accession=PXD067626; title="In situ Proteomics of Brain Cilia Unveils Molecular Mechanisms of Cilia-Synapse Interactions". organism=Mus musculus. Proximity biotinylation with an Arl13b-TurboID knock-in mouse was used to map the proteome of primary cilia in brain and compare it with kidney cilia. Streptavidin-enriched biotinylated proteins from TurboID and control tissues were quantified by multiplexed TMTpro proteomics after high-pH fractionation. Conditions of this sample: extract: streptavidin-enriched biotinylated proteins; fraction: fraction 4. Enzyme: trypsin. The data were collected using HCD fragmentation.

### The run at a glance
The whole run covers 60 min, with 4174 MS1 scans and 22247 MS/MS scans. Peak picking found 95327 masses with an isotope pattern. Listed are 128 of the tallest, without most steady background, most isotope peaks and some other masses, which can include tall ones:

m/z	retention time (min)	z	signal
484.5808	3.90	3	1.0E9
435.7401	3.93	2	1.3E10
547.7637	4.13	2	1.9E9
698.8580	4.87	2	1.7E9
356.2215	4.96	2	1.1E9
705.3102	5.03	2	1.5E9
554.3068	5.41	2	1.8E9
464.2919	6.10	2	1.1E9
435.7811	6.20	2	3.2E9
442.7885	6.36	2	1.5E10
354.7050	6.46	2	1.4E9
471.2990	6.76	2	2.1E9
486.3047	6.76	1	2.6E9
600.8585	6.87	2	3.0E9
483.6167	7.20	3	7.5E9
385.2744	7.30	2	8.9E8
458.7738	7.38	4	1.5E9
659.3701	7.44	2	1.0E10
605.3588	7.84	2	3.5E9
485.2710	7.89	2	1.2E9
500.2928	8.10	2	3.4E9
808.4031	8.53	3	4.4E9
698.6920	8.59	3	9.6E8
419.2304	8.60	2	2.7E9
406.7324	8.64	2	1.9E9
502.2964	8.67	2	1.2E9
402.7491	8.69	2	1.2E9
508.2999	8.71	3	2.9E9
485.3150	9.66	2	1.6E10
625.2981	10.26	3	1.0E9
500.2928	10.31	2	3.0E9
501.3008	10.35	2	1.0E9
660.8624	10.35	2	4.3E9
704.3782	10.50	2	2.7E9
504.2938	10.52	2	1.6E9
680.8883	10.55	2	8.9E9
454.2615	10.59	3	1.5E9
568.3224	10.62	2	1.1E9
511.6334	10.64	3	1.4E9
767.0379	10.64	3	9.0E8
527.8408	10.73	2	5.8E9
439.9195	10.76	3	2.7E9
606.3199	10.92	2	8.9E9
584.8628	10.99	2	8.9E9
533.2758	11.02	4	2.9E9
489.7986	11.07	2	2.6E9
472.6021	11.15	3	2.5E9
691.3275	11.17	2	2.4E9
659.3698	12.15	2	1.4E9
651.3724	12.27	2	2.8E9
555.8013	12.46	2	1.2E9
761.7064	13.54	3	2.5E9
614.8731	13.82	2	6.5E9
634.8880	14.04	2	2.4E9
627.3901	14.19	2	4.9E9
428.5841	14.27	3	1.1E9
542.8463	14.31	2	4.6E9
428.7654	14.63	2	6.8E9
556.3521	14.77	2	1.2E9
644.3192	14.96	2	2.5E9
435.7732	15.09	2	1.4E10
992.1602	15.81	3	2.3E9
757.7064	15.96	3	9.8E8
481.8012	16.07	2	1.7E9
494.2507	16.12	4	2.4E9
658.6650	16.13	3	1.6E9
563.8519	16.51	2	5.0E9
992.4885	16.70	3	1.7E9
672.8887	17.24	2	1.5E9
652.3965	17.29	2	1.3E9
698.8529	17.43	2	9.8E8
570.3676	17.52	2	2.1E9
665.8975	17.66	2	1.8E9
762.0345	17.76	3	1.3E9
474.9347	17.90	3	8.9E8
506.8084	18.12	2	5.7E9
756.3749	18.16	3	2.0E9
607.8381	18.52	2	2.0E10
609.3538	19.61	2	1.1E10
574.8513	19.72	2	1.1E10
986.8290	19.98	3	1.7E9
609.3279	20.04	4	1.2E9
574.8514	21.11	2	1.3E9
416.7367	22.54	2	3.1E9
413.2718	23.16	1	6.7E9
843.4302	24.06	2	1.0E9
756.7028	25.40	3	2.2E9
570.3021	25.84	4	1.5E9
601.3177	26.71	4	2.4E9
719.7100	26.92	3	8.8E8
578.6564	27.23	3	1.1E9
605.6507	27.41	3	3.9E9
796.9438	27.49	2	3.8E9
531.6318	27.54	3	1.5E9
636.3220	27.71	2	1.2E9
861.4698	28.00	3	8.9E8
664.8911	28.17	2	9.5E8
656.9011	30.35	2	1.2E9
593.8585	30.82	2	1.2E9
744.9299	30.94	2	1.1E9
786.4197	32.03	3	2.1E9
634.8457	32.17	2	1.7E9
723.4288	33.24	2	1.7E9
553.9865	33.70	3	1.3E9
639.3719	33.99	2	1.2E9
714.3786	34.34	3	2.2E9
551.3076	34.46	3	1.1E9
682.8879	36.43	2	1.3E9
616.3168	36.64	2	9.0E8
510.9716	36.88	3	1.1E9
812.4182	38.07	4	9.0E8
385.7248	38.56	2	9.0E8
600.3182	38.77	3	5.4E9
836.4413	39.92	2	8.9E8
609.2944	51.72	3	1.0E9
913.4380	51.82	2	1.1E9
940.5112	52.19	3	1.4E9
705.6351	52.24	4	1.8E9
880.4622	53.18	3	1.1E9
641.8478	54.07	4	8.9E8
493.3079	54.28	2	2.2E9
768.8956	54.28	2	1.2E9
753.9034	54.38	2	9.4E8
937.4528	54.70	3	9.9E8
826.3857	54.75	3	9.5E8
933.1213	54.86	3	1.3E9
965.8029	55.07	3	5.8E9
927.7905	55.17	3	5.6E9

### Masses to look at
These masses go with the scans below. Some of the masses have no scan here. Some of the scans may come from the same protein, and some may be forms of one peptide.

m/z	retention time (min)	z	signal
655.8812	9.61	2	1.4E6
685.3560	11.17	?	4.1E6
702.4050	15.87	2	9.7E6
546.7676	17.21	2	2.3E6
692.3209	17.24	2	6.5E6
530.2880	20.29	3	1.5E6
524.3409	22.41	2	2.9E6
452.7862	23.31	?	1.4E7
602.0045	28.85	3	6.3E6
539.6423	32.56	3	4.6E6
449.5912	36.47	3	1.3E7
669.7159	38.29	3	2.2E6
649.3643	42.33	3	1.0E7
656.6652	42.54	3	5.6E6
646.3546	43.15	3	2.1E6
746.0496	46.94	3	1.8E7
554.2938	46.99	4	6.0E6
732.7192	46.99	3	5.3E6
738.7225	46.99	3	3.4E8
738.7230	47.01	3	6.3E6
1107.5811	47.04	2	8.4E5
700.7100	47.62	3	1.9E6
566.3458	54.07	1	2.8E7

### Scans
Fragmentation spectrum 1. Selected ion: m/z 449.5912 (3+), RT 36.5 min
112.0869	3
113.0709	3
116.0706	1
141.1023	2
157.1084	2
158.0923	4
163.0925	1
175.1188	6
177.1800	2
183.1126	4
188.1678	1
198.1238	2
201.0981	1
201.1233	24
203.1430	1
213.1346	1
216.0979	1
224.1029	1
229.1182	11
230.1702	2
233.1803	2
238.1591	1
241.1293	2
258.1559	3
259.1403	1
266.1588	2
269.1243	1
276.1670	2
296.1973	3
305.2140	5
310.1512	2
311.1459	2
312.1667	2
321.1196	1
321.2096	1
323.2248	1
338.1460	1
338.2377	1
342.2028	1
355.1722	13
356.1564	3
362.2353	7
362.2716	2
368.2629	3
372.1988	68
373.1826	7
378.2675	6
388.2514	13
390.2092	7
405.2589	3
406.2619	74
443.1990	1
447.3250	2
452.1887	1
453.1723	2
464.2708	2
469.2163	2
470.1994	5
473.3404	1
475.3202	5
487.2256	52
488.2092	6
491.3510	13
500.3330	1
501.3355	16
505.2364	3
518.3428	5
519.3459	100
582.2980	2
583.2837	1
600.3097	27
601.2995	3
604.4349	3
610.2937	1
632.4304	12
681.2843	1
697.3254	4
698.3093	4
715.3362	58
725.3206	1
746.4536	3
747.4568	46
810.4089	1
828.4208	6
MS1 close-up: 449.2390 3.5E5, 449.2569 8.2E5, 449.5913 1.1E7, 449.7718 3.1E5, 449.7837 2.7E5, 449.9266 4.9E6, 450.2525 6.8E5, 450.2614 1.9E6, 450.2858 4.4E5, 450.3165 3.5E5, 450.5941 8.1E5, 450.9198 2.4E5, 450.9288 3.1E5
Peak identities: nothing assigned
Peptide call: unassigned

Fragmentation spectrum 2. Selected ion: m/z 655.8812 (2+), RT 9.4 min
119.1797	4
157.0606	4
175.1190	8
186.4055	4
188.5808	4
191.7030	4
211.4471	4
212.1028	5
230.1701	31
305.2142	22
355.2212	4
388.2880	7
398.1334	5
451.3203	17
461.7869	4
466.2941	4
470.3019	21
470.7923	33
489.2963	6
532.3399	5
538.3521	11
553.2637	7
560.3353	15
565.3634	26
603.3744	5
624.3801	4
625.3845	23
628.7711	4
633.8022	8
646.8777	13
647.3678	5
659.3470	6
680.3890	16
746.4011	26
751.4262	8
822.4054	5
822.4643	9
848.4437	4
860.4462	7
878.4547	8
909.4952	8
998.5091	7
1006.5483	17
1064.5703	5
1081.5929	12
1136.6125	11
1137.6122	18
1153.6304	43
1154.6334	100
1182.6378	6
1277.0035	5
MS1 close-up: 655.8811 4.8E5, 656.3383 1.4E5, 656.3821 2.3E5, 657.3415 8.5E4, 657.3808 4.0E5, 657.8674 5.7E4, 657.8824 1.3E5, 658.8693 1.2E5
Peak identities: {"y1": 451.3203, "y2": 565.3634, "y3": 680.3890, "y4": 751.4262, "y5": 822.4643, "y6": 909.4952, "b2": 489.2963, "b3": 560.3353, "b5": 746.4011, "b6": 860.4462, "a3": 532.3399, "prec-H2O++": 646.8777, "prec-NH3++": 647.3678, "cleaved tag": 305.2142}
Peptide call: (tmtpro)-PSAADNK(tmtpro)
Reliability: confident, 99%

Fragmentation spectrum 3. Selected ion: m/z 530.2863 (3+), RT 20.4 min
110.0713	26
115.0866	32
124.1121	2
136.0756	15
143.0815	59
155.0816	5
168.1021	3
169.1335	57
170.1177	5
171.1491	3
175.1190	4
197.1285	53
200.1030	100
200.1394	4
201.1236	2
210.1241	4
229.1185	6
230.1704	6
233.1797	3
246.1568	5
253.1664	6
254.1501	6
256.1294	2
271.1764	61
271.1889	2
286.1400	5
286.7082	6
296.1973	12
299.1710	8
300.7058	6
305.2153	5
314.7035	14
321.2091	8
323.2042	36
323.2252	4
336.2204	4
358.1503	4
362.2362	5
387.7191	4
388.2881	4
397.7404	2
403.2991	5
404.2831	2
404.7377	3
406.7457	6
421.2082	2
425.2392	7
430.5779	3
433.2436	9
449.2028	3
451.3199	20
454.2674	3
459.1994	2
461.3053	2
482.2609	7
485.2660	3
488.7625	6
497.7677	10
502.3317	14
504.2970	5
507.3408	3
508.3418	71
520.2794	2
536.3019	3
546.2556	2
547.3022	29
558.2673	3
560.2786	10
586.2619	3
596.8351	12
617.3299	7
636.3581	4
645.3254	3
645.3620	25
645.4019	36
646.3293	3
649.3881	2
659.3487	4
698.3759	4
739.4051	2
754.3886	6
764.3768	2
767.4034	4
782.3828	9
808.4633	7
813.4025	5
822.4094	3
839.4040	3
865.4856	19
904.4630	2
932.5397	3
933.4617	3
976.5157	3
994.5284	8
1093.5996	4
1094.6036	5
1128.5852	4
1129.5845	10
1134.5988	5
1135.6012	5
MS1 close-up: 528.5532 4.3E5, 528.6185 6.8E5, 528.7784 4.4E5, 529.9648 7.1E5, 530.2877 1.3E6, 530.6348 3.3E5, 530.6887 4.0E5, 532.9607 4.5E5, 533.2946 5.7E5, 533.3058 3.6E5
Peak identities: nothing assigned
Peptide call: not identified

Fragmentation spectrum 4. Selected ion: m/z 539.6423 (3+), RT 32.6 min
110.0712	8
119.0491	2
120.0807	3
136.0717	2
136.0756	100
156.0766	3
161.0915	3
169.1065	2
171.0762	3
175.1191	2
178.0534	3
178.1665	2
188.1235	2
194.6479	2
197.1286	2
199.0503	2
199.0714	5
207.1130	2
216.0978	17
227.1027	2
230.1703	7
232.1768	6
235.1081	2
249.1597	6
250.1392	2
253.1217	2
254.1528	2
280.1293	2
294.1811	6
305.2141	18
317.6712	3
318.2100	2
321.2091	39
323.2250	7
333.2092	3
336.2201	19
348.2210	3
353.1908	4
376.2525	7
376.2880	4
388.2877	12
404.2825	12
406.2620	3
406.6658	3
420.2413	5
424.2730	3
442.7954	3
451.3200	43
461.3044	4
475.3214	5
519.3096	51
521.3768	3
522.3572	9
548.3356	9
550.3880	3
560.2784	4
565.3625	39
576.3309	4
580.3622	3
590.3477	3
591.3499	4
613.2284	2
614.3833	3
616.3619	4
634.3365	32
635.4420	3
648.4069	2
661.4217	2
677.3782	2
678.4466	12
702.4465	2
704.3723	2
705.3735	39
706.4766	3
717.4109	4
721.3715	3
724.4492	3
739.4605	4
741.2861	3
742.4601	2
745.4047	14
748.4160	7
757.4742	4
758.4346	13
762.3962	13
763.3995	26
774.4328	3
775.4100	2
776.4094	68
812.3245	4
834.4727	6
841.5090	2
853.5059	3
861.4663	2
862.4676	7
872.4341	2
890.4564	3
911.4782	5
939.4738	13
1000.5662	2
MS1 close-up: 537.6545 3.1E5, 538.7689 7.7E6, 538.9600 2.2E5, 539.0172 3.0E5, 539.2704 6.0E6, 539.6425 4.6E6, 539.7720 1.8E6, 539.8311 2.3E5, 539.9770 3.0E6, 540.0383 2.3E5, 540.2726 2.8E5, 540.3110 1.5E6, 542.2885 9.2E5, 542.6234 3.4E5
Peak identities: {"y1": 451.3200, "y2": 565.3625, "y3": 678.4466, "y4": 841.5090, "b1": 420.2413, "b2": 519.3096, "b3": 634.3365, "b4": 705.3735, "b5": 776.4094, "b6": 939.4738, "y2-NH3": 548.3356, "y3-NH3": 661.4217, "a4": 677.3782, "a5": 748.4160, "a6": 911.4782, "int(AY-CO)": 207.1130, "int(AY)": 235.1081, "imm Y": 136.0756, "cleaved tag": 305.2141}
Peptide call: (tmtpro)-DVDAAYLNK(tmtpro)
Reliability: confident, 99%

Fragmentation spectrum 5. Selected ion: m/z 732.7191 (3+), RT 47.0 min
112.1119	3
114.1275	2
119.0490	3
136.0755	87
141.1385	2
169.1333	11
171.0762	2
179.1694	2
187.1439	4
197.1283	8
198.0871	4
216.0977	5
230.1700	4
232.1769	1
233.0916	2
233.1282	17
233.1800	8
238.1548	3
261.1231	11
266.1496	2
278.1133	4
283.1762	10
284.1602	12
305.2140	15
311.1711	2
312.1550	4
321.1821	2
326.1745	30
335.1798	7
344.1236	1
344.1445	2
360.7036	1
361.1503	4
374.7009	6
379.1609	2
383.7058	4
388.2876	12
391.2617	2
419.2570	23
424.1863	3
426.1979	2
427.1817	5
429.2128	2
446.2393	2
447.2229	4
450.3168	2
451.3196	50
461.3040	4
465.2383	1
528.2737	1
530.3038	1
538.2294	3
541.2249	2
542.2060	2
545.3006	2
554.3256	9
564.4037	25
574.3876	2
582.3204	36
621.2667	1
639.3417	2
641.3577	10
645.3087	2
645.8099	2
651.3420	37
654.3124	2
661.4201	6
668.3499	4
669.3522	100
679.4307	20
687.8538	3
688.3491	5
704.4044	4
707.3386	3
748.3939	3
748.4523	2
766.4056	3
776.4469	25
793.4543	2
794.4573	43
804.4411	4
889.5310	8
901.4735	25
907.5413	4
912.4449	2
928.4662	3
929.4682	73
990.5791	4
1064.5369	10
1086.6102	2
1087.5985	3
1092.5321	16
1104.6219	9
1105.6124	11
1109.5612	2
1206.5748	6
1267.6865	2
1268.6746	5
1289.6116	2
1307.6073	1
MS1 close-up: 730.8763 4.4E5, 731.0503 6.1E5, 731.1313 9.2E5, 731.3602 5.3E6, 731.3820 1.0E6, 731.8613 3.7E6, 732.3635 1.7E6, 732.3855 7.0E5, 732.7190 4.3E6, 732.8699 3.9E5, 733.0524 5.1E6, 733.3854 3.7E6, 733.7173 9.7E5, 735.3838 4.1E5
Peak identities: {"y1": 451.3196, "y2": 564.4037, "y3": 679.4307, "y4": 794.4573, "y5": 907.5413, "y6": 990.5791, "y7": 1104.6219, "y8": 1267.6865, "b1": 419.2570, "b2": 582.3204, "b3": 669.3522, "b4": 766.4056, "b5": 929.4682, "b6": 1092.5321, "b7": 1206.5748, "b8": 1289.6116, "y3-H2O": 661.4201, "y4-H2O": 776.4469, "y5-H2O": 889.5310, "y7-H2O": 1086.6102, "y7-NH3": 1087.5985, "b3-H2O": 651.3420, "b4-H2O": 748.3939, "b5-NH3": 912.4449, "a1": 391.2617, "a2": 554.3256, "a3": 641.3577, "a5": 901.4735, "a6": 1064.5369, "int(T(-h2o)I-CO)": 169.1333, "int(T(-h2o)I)": 197.1283, "int(NT(-h2o))": 198.0871, "int(PY-CO)": 233.1282, "int(PY)": 261.1231, "int(YN)": 278.1133, "int(NT(-h2o)I)": 311.1711, "int(T(-h2o)ID)": 312.1550, "int(IDD)": 344.1445, "int(YNT(-h2o))": 361.1503, "int(PYY)": 424.1863, "int(NT(-h2o)ID)": 426.1979, "int(T(-h2o)IDD)": 427.1817, "int(PYYN)": 538.2294, "int(PYYNT(-h2o))": 621.2667, "imm Y": 136.0755, "cleaved tag": 305.2140}
Peptide call: (tmtpro)-NYSPYYNT(-h2o)IDDLK(tmtpro)
Reliability: fairly confident, 85%

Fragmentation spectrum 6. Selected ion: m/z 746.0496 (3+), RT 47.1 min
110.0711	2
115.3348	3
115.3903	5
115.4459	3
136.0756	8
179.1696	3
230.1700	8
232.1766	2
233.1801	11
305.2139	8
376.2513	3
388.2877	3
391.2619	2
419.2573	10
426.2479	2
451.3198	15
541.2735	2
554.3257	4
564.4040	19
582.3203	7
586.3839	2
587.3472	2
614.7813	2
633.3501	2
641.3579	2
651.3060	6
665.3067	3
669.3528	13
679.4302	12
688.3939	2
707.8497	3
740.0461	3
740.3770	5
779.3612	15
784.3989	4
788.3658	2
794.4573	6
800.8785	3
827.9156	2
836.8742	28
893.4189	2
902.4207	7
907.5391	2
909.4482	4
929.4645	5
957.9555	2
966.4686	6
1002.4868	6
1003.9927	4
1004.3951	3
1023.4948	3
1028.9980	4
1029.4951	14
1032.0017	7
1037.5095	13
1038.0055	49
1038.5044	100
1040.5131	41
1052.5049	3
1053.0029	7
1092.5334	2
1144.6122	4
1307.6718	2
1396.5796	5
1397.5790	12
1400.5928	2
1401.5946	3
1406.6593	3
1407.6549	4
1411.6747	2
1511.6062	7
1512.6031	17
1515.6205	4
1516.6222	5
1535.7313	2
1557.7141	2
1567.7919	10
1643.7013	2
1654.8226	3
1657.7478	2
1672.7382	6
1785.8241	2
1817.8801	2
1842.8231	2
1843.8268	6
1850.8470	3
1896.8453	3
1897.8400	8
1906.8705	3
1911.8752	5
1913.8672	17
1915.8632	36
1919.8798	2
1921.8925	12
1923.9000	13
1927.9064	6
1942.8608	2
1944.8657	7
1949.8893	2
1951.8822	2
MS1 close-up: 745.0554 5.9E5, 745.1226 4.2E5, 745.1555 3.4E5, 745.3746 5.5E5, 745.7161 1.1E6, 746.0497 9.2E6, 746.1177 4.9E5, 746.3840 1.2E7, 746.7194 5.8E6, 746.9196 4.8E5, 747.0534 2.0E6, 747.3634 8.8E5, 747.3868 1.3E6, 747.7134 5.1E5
Peak identities: nothing assigned
Peptide call: not identified

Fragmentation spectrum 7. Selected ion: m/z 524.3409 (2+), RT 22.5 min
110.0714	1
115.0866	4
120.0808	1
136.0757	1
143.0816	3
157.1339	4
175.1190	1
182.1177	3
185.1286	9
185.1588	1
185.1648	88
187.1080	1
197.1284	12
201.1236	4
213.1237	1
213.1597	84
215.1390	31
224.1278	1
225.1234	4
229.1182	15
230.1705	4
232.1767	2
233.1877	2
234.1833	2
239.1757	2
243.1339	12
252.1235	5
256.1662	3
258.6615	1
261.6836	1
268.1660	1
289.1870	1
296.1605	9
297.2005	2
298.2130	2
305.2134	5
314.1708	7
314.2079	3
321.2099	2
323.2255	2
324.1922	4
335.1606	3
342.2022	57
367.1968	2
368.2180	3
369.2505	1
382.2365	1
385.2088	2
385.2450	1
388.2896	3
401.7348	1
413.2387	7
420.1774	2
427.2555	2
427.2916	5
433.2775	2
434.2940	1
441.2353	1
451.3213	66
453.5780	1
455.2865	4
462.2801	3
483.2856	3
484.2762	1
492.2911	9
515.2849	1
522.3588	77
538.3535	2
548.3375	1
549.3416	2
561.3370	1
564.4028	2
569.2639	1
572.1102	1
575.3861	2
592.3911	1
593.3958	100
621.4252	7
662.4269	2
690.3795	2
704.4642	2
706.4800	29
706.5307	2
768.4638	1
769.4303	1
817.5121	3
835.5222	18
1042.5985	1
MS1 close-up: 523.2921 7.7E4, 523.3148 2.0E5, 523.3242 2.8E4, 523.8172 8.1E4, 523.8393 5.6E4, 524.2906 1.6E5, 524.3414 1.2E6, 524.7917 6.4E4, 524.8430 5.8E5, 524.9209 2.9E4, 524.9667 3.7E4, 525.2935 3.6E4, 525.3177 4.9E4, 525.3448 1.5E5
Peak identities: {"y1": 451.3213, "y2": 522.3588, "y3": 593.3958, "y4": 706.4800, "y5": 835.5222, "b2": 213.1597, "b3": 342.2022, "b4": 455.2865, "y1-NH3": 434.2940, "y3-H2O": 575.3861, "y5-H2O": 817.5121, "b3-H2O": 324.1922, "a2": 185.1648, "a3": 314.2079, "a4": 427.2916, "int(AA-CO)": 115.0866, "int(AA)": 143.0816, "int(IA-CO)": 157.1339, "int(IA)": 185.1286, "int(VE-CO)": 201.1236, "int(EI-CO)": 215.1390, "int(EI-H2O)": 225.1234, "int(VE)": 229.1182, "int(EI)": 243.1339, "int(IAA)": 256.1662, "int(EIA-H2O)": 296.1605, "int(EIA)": 314.1708, "int(EIAA)": 385.2088, "int(VEIA)": 413.2387, "cleaved tag": 305.2134}
Peptide call: LVEIAAK(tmtpro)
Reliability: confident, 98%

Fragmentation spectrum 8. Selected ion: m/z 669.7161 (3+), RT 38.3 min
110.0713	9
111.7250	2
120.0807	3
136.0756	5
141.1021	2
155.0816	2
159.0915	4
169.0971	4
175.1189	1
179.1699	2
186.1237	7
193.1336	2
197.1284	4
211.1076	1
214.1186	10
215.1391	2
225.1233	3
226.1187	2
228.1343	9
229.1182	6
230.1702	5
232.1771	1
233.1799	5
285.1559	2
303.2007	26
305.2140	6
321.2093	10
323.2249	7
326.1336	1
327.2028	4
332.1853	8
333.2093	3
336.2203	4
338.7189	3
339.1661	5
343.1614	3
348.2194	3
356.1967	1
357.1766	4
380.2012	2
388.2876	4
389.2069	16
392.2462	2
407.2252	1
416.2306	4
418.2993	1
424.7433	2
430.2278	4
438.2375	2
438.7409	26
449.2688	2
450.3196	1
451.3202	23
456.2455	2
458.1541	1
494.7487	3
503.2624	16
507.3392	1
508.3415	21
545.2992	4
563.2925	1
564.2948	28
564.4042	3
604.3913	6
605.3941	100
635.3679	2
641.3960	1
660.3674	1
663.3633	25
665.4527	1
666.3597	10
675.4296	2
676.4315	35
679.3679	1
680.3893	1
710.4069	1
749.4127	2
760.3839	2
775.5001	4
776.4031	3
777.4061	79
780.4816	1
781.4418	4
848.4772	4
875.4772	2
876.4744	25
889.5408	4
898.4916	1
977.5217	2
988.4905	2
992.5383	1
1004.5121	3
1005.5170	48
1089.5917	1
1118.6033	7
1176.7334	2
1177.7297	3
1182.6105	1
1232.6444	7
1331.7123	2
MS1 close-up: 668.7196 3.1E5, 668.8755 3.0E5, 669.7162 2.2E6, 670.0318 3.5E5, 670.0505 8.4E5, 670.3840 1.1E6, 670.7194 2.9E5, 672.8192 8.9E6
Peak identities: {"y1": 451.3202, "y2": 508.3415, "y3": 605.3941, "y3++": 303.2007, "y4": 676.4315, "y4++": 338.7189, "y5": 775.5001, "y6": 889.5408, "b1": 392.2462, "b2": 449.2688, "b3": 564.2948, "b4": 663.3633, "b5": 777.4061, "b6": 876.4744, "b7": 1005.5170, "b8": 1118.6033, "b9": 1232.6444, "b10": 1331.7123, "b5-NH3": 760.3839, "b7-NH3": 988.4905, "a4": 635.3679, "a5": 749.4127, "a6": 848.4772, "a7": 977.5217, "int(AP-CO)": 141.1021, "int(PG)": 155.0816, "int(AP)": 169.0971, "int(VN-CO)": 186.1237, "int(VE-H2O)": 211.1076, "int(VN)": 214.1186, "int(APG)": 226.1187, "int(IN)": 228.1343, "int(VE)": 229.1182, "int(NVA)": 285.1559, "int(INV)": 327.2028, "int(EIN-H2O)": 339.1661, "int(NVE)": 343.1614, "int(EIN)": 357.1766, "int(NVEI)": 456.2455, "cleaved tag": 305.2140}
Peptide call: (tmtpro)-SGDVNVEINVAPGK(tmtpro)
Reliability: confident, 99%

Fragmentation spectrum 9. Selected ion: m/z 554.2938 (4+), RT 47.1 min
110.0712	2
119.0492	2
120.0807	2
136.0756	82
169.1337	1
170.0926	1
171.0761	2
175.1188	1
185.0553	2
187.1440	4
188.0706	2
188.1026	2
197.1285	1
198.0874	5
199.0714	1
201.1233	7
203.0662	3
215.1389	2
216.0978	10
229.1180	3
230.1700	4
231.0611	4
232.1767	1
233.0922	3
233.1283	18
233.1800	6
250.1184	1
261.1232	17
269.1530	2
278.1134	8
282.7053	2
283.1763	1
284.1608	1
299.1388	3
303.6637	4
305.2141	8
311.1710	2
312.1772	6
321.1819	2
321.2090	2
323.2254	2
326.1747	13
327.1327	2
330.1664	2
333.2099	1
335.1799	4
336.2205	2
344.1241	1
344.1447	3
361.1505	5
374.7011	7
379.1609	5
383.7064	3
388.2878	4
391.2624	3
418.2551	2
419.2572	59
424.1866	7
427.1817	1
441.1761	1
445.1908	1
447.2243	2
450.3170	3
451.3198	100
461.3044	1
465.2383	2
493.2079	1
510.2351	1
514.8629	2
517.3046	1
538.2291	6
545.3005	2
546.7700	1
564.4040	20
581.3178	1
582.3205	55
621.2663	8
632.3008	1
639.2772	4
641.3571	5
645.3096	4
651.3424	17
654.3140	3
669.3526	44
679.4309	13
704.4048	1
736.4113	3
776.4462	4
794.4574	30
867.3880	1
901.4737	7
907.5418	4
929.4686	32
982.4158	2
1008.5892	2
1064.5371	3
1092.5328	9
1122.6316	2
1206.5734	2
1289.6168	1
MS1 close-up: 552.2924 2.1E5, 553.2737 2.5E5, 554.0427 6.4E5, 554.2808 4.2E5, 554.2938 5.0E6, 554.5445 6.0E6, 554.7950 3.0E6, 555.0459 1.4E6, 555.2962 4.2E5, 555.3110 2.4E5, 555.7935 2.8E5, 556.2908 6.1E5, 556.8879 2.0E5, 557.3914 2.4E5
Relative to scan 5, this peptide measures about 18.01 Da heavier. The peaks in common include that scan's b5, b6, b7, y1, y2, y3, y4 and y5. Moved by the same mass: scan 5's y6 to 1008.5892, y7 to 1122.6316.
Peak identities: {"y1": 451.3198, "y2": 564.4040, "y2++": 282.7053, "y3": 679.4309, "y4": 794.4574, "y5": 907.5418, "y6": 1008.5892, "y7": 1122.6316, "b1": 419.2572, "b2": 582.3205, "b3": 669.3526, "b5": 929.4686, "b6": 1092.5328, "b7": 1206.5734, "y4-H2O": 776.4462, "b3-H2O": 651.3424, "b8-H2O": 1289.6168, "a1": 391.2624, "a3": 641.3571, "a5": 901.4737, "a6": 1064.5371, "int(TI-CO)": 187.1440, "int(NT-CO)": 188.1026, "int(TI-H2O)": 197.1285, "int(NT-H2O)": 198.0874, "int(ID-CO)": 201.1233, "int(DD-CO)": 203.0662, "int(TI)": 215.1389, "int(NT)": 216.0978, "int(ID)": 229.1180, "int(DD)": 231.0611, "int(PY-CO)": 233.1283, "int(YN-CO)": 250.1184, "int(PY)": 261.1232, "int(YN)": 278.1134, "int(YY-CO)": 299.1388, "int(YY)": 327.1327, "int(TID)": 330.1664, "int(IDD)": 344.1447, "int(YNT-H2O)": 361.1505, "int(YNT)": 379.1609, "int(PYY)": 424.1866, "int(YYN)": 441.1761, "int(TIDD)": 445.1908, "int(PYYN)": 538.2291, "int(PYYNT)": 639.2772, "imm Y": 136.0756, "cleaved tag": 305.2141}
Peptide call: (tmtpro)-NYSPYYNTIDDLK(tmtpro)
Reliability: confident, 99%

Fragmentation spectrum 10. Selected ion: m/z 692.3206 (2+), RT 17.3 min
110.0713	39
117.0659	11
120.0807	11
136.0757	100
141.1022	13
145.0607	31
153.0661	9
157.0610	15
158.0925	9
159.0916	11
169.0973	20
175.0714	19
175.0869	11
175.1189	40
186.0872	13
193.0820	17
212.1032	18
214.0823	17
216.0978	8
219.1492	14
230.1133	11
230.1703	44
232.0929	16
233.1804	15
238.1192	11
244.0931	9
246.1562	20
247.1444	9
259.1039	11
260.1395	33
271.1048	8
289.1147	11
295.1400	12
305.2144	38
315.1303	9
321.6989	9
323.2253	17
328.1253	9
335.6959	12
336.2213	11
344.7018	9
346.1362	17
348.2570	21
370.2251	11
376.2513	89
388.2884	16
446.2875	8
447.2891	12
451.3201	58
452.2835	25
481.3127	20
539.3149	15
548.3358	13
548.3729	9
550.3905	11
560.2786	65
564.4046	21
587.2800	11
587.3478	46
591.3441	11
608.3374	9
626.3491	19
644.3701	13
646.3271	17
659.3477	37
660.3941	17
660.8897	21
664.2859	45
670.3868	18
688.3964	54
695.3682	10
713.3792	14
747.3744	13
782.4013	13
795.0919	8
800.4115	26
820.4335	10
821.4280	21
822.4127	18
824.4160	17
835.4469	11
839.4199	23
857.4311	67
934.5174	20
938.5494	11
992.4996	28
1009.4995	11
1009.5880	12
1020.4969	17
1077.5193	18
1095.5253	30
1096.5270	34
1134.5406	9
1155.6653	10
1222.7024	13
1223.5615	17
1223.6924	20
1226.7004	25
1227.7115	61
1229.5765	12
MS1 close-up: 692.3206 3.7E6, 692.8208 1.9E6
Peak identities: {"y2": 193.0820, "b1": 452.2835, "b2": 539.3149, "b3": 626.3491, "b4": 713.3792, "b5": 800.4115, "b6": 857.4311, "b7": 1020.4969, "b8": 1077.5193, "b9": 1134.5406, "y2-H2O": 175.0714, "y3-H2O": 232.0929, "y4-H2O": 289.1147, "y5-H2O": 346.1362, "b3-H2O": 608.3374, "b4-H2O": 695.3682, "b5-H2O": 782.4013, "b6-H2O": 839.4199, "a7": 992.4996, "int(GGGS)": 259.1039, "imm F": 120.0807, "imm Y": 136.0757, "cleaved tag": 305.2144}
Peptide call: (tmtpro)-FSSSSGYGGGSS
Reliability: confident, 99%

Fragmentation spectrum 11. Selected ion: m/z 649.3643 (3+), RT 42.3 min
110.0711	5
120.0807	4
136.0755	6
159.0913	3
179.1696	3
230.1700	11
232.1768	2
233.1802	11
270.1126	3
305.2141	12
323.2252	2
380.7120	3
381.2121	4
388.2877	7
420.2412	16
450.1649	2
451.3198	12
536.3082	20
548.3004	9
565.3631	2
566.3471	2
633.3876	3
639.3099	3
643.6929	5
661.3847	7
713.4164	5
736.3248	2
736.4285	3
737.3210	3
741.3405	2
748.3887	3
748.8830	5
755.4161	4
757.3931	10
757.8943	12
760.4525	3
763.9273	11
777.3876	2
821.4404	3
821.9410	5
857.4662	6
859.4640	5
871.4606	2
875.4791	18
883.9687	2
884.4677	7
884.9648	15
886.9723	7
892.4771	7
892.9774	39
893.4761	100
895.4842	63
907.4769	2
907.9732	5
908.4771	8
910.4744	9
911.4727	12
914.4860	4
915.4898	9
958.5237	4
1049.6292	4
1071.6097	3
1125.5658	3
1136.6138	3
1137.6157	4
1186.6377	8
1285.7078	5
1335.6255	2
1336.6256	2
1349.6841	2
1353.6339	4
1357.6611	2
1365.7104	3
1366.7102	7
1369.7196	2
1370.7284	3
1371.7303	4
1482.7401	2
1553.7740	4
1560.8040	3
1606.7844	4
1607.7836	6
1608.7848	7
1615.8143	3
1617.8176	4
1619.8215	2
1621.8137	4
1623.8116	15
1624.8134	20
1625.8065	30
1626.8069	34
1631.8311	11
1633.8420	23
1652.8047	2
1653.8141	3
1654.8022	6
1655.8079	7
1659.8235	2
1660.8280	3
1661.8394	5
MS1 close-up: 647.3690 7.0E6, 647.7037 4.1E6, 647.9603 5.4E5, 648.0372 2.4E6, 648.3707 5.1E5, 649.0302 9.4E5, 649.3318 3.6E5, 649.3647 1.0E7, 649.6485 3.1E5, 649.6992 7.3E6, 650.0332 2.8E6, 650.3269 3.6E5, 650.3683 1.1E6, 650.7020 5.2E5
Peak identities: nothing assigned
Peptide call: no confident match

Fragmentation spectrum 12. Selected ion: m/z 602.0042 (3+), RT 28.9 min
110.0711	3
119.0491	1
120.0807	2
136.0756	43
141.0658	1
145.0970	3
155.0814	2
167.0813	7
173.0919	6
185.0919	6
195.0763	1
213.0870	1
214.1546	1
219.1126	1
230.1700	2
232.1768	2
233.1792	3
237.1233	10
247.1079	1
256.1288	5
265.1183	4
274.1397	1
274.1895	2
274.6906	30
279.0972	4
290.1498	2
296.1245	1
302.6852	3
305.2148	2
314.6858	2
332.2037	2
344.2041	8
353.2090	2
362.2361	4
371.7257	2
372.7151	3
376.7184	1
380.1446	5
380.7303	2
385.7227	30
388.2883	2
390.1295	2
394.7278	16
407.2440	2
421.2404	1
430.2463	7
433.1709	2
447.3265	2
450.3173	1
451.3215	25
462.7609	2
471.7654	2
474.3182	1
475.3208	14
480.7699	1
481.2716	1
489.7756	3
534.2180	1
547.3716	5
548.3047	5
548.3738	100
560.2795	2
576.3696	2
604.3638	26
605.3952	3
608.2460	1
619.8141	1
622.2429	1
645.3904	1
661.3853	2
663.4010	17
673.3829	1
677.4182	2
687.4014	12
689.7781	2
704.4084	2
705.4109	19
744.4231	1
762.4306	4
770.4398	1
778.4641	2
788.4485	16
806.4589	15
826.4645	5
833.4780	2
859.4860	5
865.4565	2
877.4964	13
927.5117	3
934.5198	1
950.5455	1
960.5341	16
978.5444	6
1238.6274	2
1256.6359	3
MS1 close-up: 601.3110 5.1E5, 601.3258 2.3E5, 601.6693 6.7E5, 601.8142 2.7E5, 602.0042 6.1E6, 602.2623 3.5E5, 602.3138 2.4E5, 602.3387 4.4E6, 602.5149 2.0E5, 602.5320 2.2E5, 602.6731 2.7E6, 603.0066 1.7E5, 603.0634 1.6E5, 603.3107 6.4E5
Peak identities: {"y1": 451.3215, "y2": 548.3738, "y2++": 274.6906, "y3": 663.4010, "y3++": 332.2037, "y4": 826.4645, "y5": 927.5117, "b1": 362.2361, "b2": 475.3208, "b3": 604.3638, "b4": 705.4109, "b5": 806.4589, "b6": 877.4964, "b7": 978.5444, "b9": 1256.6359, "y3-H2O": 645.3904, "b4-H2O": 687.4014, "b5-H2O": 788.4485, "b6-H2O": 859.4860, "b7-H2O": 960.5341, "b9-H2O": 1238.6274, "a2": 447.3265, "a3": 576.3696, "a4": 677.4182, "a5": 778.4641, "a7": 950.5455, "int(TA-CO)": 145.0970, "int(TA-H2O)": 155.0814, "int(TA)": 173.0919, "int(DP-CO)": 185.0919, "int(DP)": 213.0870, "int(TY-CO)": 237.1233, "int(TY-H2O)": 247.1079, "int(TTA-H2O)": 256.1288, "int(TY)": 265.1183, "int(TTA)": 274.1397, "int(YD)": 279.0972, "int(TYD)": 380.1446, "imm Y": 136.0756, "cleaved tag": 305.2148}
Peptide call: (tmtpro)-GLETTATYDPK(tmtpro)
Reliability: confident, 99%

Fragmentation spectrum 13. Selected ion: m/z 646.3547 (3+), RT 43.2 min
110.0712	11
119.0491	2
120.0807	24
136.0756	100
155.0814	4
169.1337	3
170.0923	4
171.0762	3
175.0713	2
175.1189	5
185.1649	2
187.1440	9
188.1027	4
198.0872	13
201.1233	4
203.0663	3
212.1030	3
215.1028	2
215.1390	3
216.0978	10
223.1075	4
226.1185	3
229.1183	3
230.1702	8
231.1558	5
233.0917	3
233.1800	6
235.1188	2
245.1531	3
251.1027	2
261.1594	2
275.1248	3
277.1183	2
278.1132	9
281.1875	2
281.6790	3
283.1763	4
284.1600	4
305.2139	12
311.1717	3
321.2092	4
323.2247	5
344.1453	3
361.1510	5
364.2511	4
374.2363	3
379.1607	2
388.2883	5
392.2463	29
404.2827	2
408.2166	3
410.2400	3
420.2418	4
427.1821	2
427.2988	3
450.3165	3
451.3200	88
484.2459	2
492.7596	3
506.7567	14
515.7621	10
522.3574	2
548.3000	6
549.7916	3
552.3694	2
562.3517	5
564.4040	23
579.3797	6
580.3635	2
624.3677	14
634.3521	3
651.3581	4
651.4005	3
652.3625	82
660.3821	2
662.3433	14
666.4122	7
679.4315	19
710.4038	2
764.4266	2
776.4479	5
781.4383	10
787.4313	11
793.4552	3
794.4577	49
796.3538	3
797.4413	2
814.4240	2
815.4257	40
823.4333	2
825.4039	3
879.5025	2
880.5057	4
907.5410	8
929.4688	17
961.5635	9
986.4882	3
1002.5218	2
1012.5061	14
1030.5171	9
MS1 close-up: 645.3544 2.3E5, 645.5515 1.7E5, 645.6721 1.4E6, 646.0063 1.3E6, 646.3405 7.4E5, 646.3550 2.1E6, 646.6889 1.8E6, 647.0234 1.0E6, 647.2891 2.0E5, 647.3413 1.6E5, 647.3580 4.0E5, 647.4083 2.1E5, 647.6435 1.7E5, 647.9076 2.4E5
Compared with scan 9, the neutral mass is about 277.10 Da lighter. The peaks in common include scan 9's y1, y2, y3, y4 and y5. Moved by the same mass: scan 9's b3 to 392.2463 (b1 here), b5 to 652.3625 (b3 here), b6 to 815.4257 (b4 here), b7 to 929.4688 (b5 here).
Peak identities: {"y1": 451.3200, "y2": 564.4040, "y3": 679.4315, "y4": 794.4577, "y5": 907.5410, "b1": 392.2463, "b3": 652.3625, "b4": 815.4257, "b5": 929.4688, "b6": 1030.5171, "y4-H2O": 776.4479, "b3-H2O": 634.3521, "b6-H2O": 1012.5061, "a1": 364.2511, "a3": 624.3677, "a4": 787.4313, "a6": 1002.5218, "int(TI-CO)": 187.1440, "int(NT-CO)": 188.1027, "int(NT-H2O)": 198.0872, "int(ID-CO)": 201.1233, "int(TI)": 215.1390, "int(NT)": 216.0978, "int(ID)": 229.1183, "int(YN)": 278.1132, "int(IDD)": 344.1453, "int(YNT-H2O)": 361.1510, "int(YNT)": 379.1607, "imm Y": 136.0756, "cleaved tag": 305.2139}
Peptide call: (tmtpro)-SPYYNTIDDLK(tmtpro)
Reliability: confident, 99%

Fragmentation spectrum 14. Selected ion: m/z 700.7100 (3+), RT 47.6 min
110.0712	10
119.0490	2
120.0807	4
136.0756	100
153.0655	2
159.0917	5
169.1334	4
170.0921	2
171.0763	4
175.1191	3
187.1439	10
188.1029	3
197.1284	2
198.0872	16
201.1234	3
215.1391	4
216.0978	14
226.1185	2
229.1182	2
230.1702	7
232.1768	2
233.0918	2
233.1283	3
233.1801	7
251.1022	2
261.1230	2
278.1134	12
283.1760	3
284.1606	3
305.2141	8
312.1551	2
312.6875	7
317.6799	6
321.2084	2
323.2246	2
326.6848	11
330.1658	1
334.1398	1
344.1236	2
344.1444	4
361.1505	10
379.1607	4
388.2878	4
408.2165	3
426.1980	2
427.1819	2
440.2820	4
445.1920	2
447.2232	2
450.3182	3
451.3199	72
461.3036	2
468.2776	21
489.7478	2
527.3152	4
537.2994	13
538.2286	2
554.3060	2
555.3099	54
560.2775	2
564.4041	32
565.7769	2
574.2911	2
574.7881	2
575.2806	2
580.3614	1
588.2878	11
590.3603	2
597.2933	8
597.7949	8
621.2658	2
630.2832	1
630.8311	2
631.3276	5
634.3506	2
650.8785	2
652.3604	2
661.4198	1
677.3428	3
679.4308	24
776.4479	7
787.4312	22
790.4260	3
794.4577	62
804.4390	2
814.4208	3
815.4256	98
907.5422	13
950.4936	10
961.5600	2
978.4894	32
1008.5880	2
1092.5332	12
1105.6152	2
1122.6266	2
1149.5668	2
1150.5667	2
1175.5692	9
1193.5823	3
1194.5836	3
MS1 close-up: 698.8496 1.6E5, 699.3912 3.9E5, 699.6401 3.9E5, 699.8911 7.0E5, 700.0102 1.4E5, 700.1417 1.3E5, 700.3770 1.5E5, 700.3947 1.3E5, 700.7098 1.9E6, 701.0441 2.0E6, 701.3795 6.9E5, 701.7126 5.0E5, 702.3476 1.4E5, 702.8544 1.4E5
Relative to scan 9, the neutral mass is about 114.04 Da lighter. Shared peaks include that scan's y1, y2, y3, y4, y5, y6 and y7. Moved by the same mass: scan 9's b2 to 468.2776 (b1 here), b3 to 555.3099 (b2 here), b5 to 815.4256 (b4 here), b6 to 978.4894 (b5 here), b7 to 1092.5332 (b6 here).
Peak identities: {"y1": 451.3199, "y2": 564.4041, "y3": 679.4308, "y4": 794.4577, "y5": 907.5422, "y6": 1008.5880, "y7": 1122.6266, "b1": 468.2776, "b2": 555.3099, "b3": 652.3604, "b4": 815.4256, "b5": 978.4894, "b6": 1092.5332, "b7": 1193.5823, "y3-H2O": 661.4198, "y4-H2O": 776.4479, "y7-NH3": 1105.6152, "b2-H2O": 537.2994, "b3-H2O": 634.3506, "b7-H2O": 1175.5692, "a1": 440.2820, "a2": 527.3152, "a4": 787.4312, "a5": 950.4936, "int(TI-CO)": 187.1439, "int(NT-CO)": 188.1029, "int(TI-H2O)": 197.1284, "int(NT-H2O)": 198.0872, "int(ID-CO)": 201.1234, "int(TI)": 215.1391, "int(NT)": 216.0978, "int(ID)": 229.1182, "int(PY-CO)": 233.1283, "int(PY)": 261.1230, "int(YN)": 278.1134, "int(TID-H2O)": 312.1551, "int(TID)": 330.1658, "int(IDD)": 344.1444, "int(YNT-H2O)": 361.1505, "int(YNT)": 379.1607, "int(TIDD)": 445.1920, "int(PYYN)": 538.2286, "imm Y": 136.0756, "cleaved tag": 305.2141, "b7 13C": 1194.5836}
Peptide call: (tmtpro)-YSPYYNTIDDLK(tmtpro)
Reliability: confident, 99%

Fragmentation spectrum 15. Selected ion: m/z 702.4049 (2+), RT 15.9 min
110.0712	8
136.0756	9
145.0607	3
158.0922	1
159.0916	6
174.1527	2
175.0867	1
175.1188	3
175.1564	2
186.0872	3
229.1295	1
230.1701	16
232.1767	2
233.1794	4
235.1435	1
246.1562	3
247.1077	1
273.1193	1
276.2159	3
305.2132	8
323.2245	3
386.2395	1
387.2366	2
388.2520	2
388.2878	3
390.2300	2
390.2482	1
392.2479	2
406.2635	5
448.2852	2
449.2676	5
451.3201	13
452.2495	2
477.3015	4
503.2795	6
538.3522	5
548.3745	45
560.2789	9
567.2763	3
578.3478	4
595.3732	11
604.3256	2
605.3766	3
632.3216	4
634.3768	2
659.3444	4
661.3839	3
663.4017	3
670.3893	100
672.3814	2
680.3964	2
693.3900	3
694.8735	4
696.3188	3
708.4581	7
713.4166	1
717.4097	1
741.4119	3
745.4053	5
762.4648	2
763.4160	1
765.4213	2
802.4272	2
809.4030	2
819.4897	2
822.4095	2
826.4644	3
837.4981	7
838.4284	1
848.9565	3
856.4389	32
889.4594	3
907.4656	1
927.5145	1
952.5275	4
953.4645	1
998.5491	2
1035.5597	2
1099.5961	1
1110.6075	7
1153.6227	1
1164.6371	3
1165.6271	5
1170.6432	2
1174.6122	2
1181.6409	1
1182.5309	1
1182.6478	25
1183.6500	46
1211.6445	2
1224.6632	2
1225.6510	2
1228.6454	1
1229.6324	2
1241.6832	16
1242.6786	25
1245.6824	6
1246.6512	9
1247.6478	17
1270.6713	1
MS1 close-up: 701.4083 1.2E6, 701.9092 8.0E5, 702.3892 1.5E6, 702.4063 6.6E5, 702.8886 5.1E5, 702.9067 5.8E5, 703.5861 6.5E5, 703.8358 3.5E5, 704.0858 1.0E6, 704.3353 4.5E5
Relative to scan 12, the neutral mass is about 400.20 Da lighter. Shared peaks include scan 12's y1, y2, y3, y4 and y5. Moved by the same mass: scan 12's b5 to 406.2635 (b1 here), b6 to 477.3015 (b2 here), b7 to 578.3478 (b3 here), b9 to 856.4389 (b5 here).
Peak identities: {"y1": 451.3201, "y2": 548.3745, "y3": 663.4017, "y4": 826.4644, "y5": 927.5145, "y6": 998.5491, "b1": 406.2635, "b2": 477.3015, "b3": 578.3478, "b4": 741.4119, "b5": 856.4389, "b5-H2O": 838.4284, "a4": 713.4166, "imm Y": 136.0756, "cleaved tag": 305.2132}
Peptide call: (tmtpro)-TATYDPK(tmtpro)
Reliability: confident, 99%

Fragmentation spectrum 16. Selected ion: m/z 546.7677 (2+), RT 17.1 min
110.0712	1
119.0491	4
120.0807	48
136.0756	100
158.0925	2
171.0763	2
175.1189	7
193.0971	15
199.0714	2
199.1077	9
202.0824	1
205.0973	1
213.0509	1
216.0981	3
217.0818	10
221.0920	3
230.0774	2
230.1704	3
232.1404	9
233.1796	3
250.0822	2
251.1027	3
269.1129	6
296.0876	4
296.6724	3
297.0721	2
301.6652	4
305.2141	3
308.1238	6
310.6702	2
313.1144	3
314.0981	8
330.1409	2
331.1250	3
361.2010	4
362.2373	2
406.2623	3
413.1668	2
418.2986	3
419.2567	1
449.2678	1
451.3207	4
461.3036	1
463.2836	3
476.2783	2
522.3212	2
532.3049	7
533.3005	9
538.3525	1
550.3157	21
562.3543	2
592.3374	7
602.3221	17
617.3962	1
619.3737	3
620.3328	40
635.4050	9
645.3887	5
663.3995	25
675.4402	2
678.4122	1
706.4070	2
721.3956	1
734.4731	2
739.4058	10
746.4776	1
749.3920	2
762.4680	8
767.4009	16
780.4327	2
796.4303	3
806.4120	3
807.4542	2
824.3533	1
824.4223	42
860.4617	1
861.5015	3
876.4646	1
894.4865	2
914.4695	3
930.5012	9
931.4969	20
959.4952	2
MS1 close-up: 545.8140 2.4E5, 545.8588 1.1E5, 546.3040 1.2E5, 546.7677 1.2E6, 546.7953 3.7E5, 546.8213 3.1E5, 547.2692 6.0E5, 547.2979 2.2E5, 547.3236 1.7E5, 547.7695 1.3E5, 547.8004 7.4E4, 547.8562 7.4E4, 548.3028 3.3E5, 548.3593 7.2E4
Peak identities: {"y2": 269.1129, "b1": 362.2373, "b2": 419.2567, "b3": 476.2783, "b4": 533.3005, "b5": 620.3328, "b6": 767.4009, "b7": 824.4223, "y2-H2O": 251.1027, "y3-H2O": 308.1238, "b5-H2O": 602.3221, "b6-H2O": 749.3920, "b7-H2O": 806.4120, "a5": 592.3374, "a6": 739.4058, "a7": 796.4303, "int(GY-CO)": 193.0971, "int(GGS)": 202.0824, "int(FG)": 205.0973, "int(GY)": 221.0920, "imm F": 120.0807, "imm Y": 136.0756, "cleaved tag": 305.2141}
Peptide call: (tmtpro)-GGGGSFGYS
Reliability: confident, 99%

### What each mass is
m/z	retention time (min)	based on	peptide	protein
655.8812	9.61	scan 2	(tmtpro)-PSAADNK(tmtpro)	Map6
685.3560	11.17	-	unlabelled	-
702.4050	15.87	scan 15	(tmtpro)-TATYDPK(tmtpro)	Acox1
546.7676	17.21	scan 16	(tmtpro)-GGGGSFGYS	KRT9 of Homo sapiens (or a close relative), a contaminant
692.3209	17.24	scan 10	(tmtpro)-FSSSSGYGGGSS	KRT9 of Homo sapiens (or a close relative), a contaminant
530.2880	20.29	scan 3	unlabelled	-
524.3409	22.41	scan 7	LVEIAAK(tmtpro)	Acox1
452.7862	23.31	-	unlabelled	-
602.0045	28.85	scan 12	(tmtpro)-GLETTATYDPK(tmtpro)	Acox1
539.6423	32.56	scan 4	(tmtpro)-DVDAAYLNK(tmtpro)	-
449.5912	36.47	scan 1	unlabelled	-
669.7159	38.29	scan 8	(tmtpro)-SGDVNVEINVAPGK(tmtpro)	KRT9 of Homo sapiens (or a close relative), a contaminant
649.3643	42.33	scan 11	unlabelled	-
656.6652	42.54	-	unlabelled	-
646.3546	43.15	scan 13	(tmtpro)-SPYYNTIDDLK(tmtpro)	KRT9 of Homo sapiens (or a close relative), a contaminant
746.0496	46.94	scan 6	unlabelled	-
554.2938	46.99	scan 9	(tmtpro)-NYSPYYNTIDDLK(tmtpro)	KRT9 of Homo sapiens (or a close relative), a contaminant
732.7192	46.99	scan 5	(tmtpro)-NYSPYYNT(-h2o)IDDLK(tmtpro)	KRT9 of Homo sapiens (or a close relative), a contaminant
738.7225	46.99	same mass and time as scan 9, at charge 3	(tmtpro)-NYSPYYNTIDDLK(tmtpro)	KRT9 of Homo sapiens (or a close relative), a contaminant
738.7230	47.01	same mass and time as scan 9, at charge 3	(tmtpro)-NYSPYYNTIDDLK(tmtpro)	KRT9 of Homo sapiens (or a close relative), a contaminant
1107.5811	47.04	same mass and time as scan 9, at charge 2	(tmtpro)-NYSPYYNTIDDLK(tmtpro)	KRT9 of Homo sapiens (or a close relative), a contaminant
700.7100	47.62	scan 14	(tmtpro)-YSPYYNTIDDLK(tmtpro)	KRT9 of Homo sapiens (or a close relative), a contaminant
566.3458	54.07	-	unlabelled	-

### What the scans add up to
- Scans 5, 8, 9, 10, 13, 14 and 16: 6 peptides of Keratin, type I cytoskeletal 9 (KRT9, P35527, Homo sapiens), a common contaminant. These scans cover residues 47-58, 64-72, 200-212 and 304-317 of its 623 residues.
- Scans 7, 12 and 15: 3 peptides of Peroxisomal acyl-coenzyme A oxidase 1 (Acox1, Q9R0H0). These scans cover residues 149-159 and 494-500 of its 661 residues.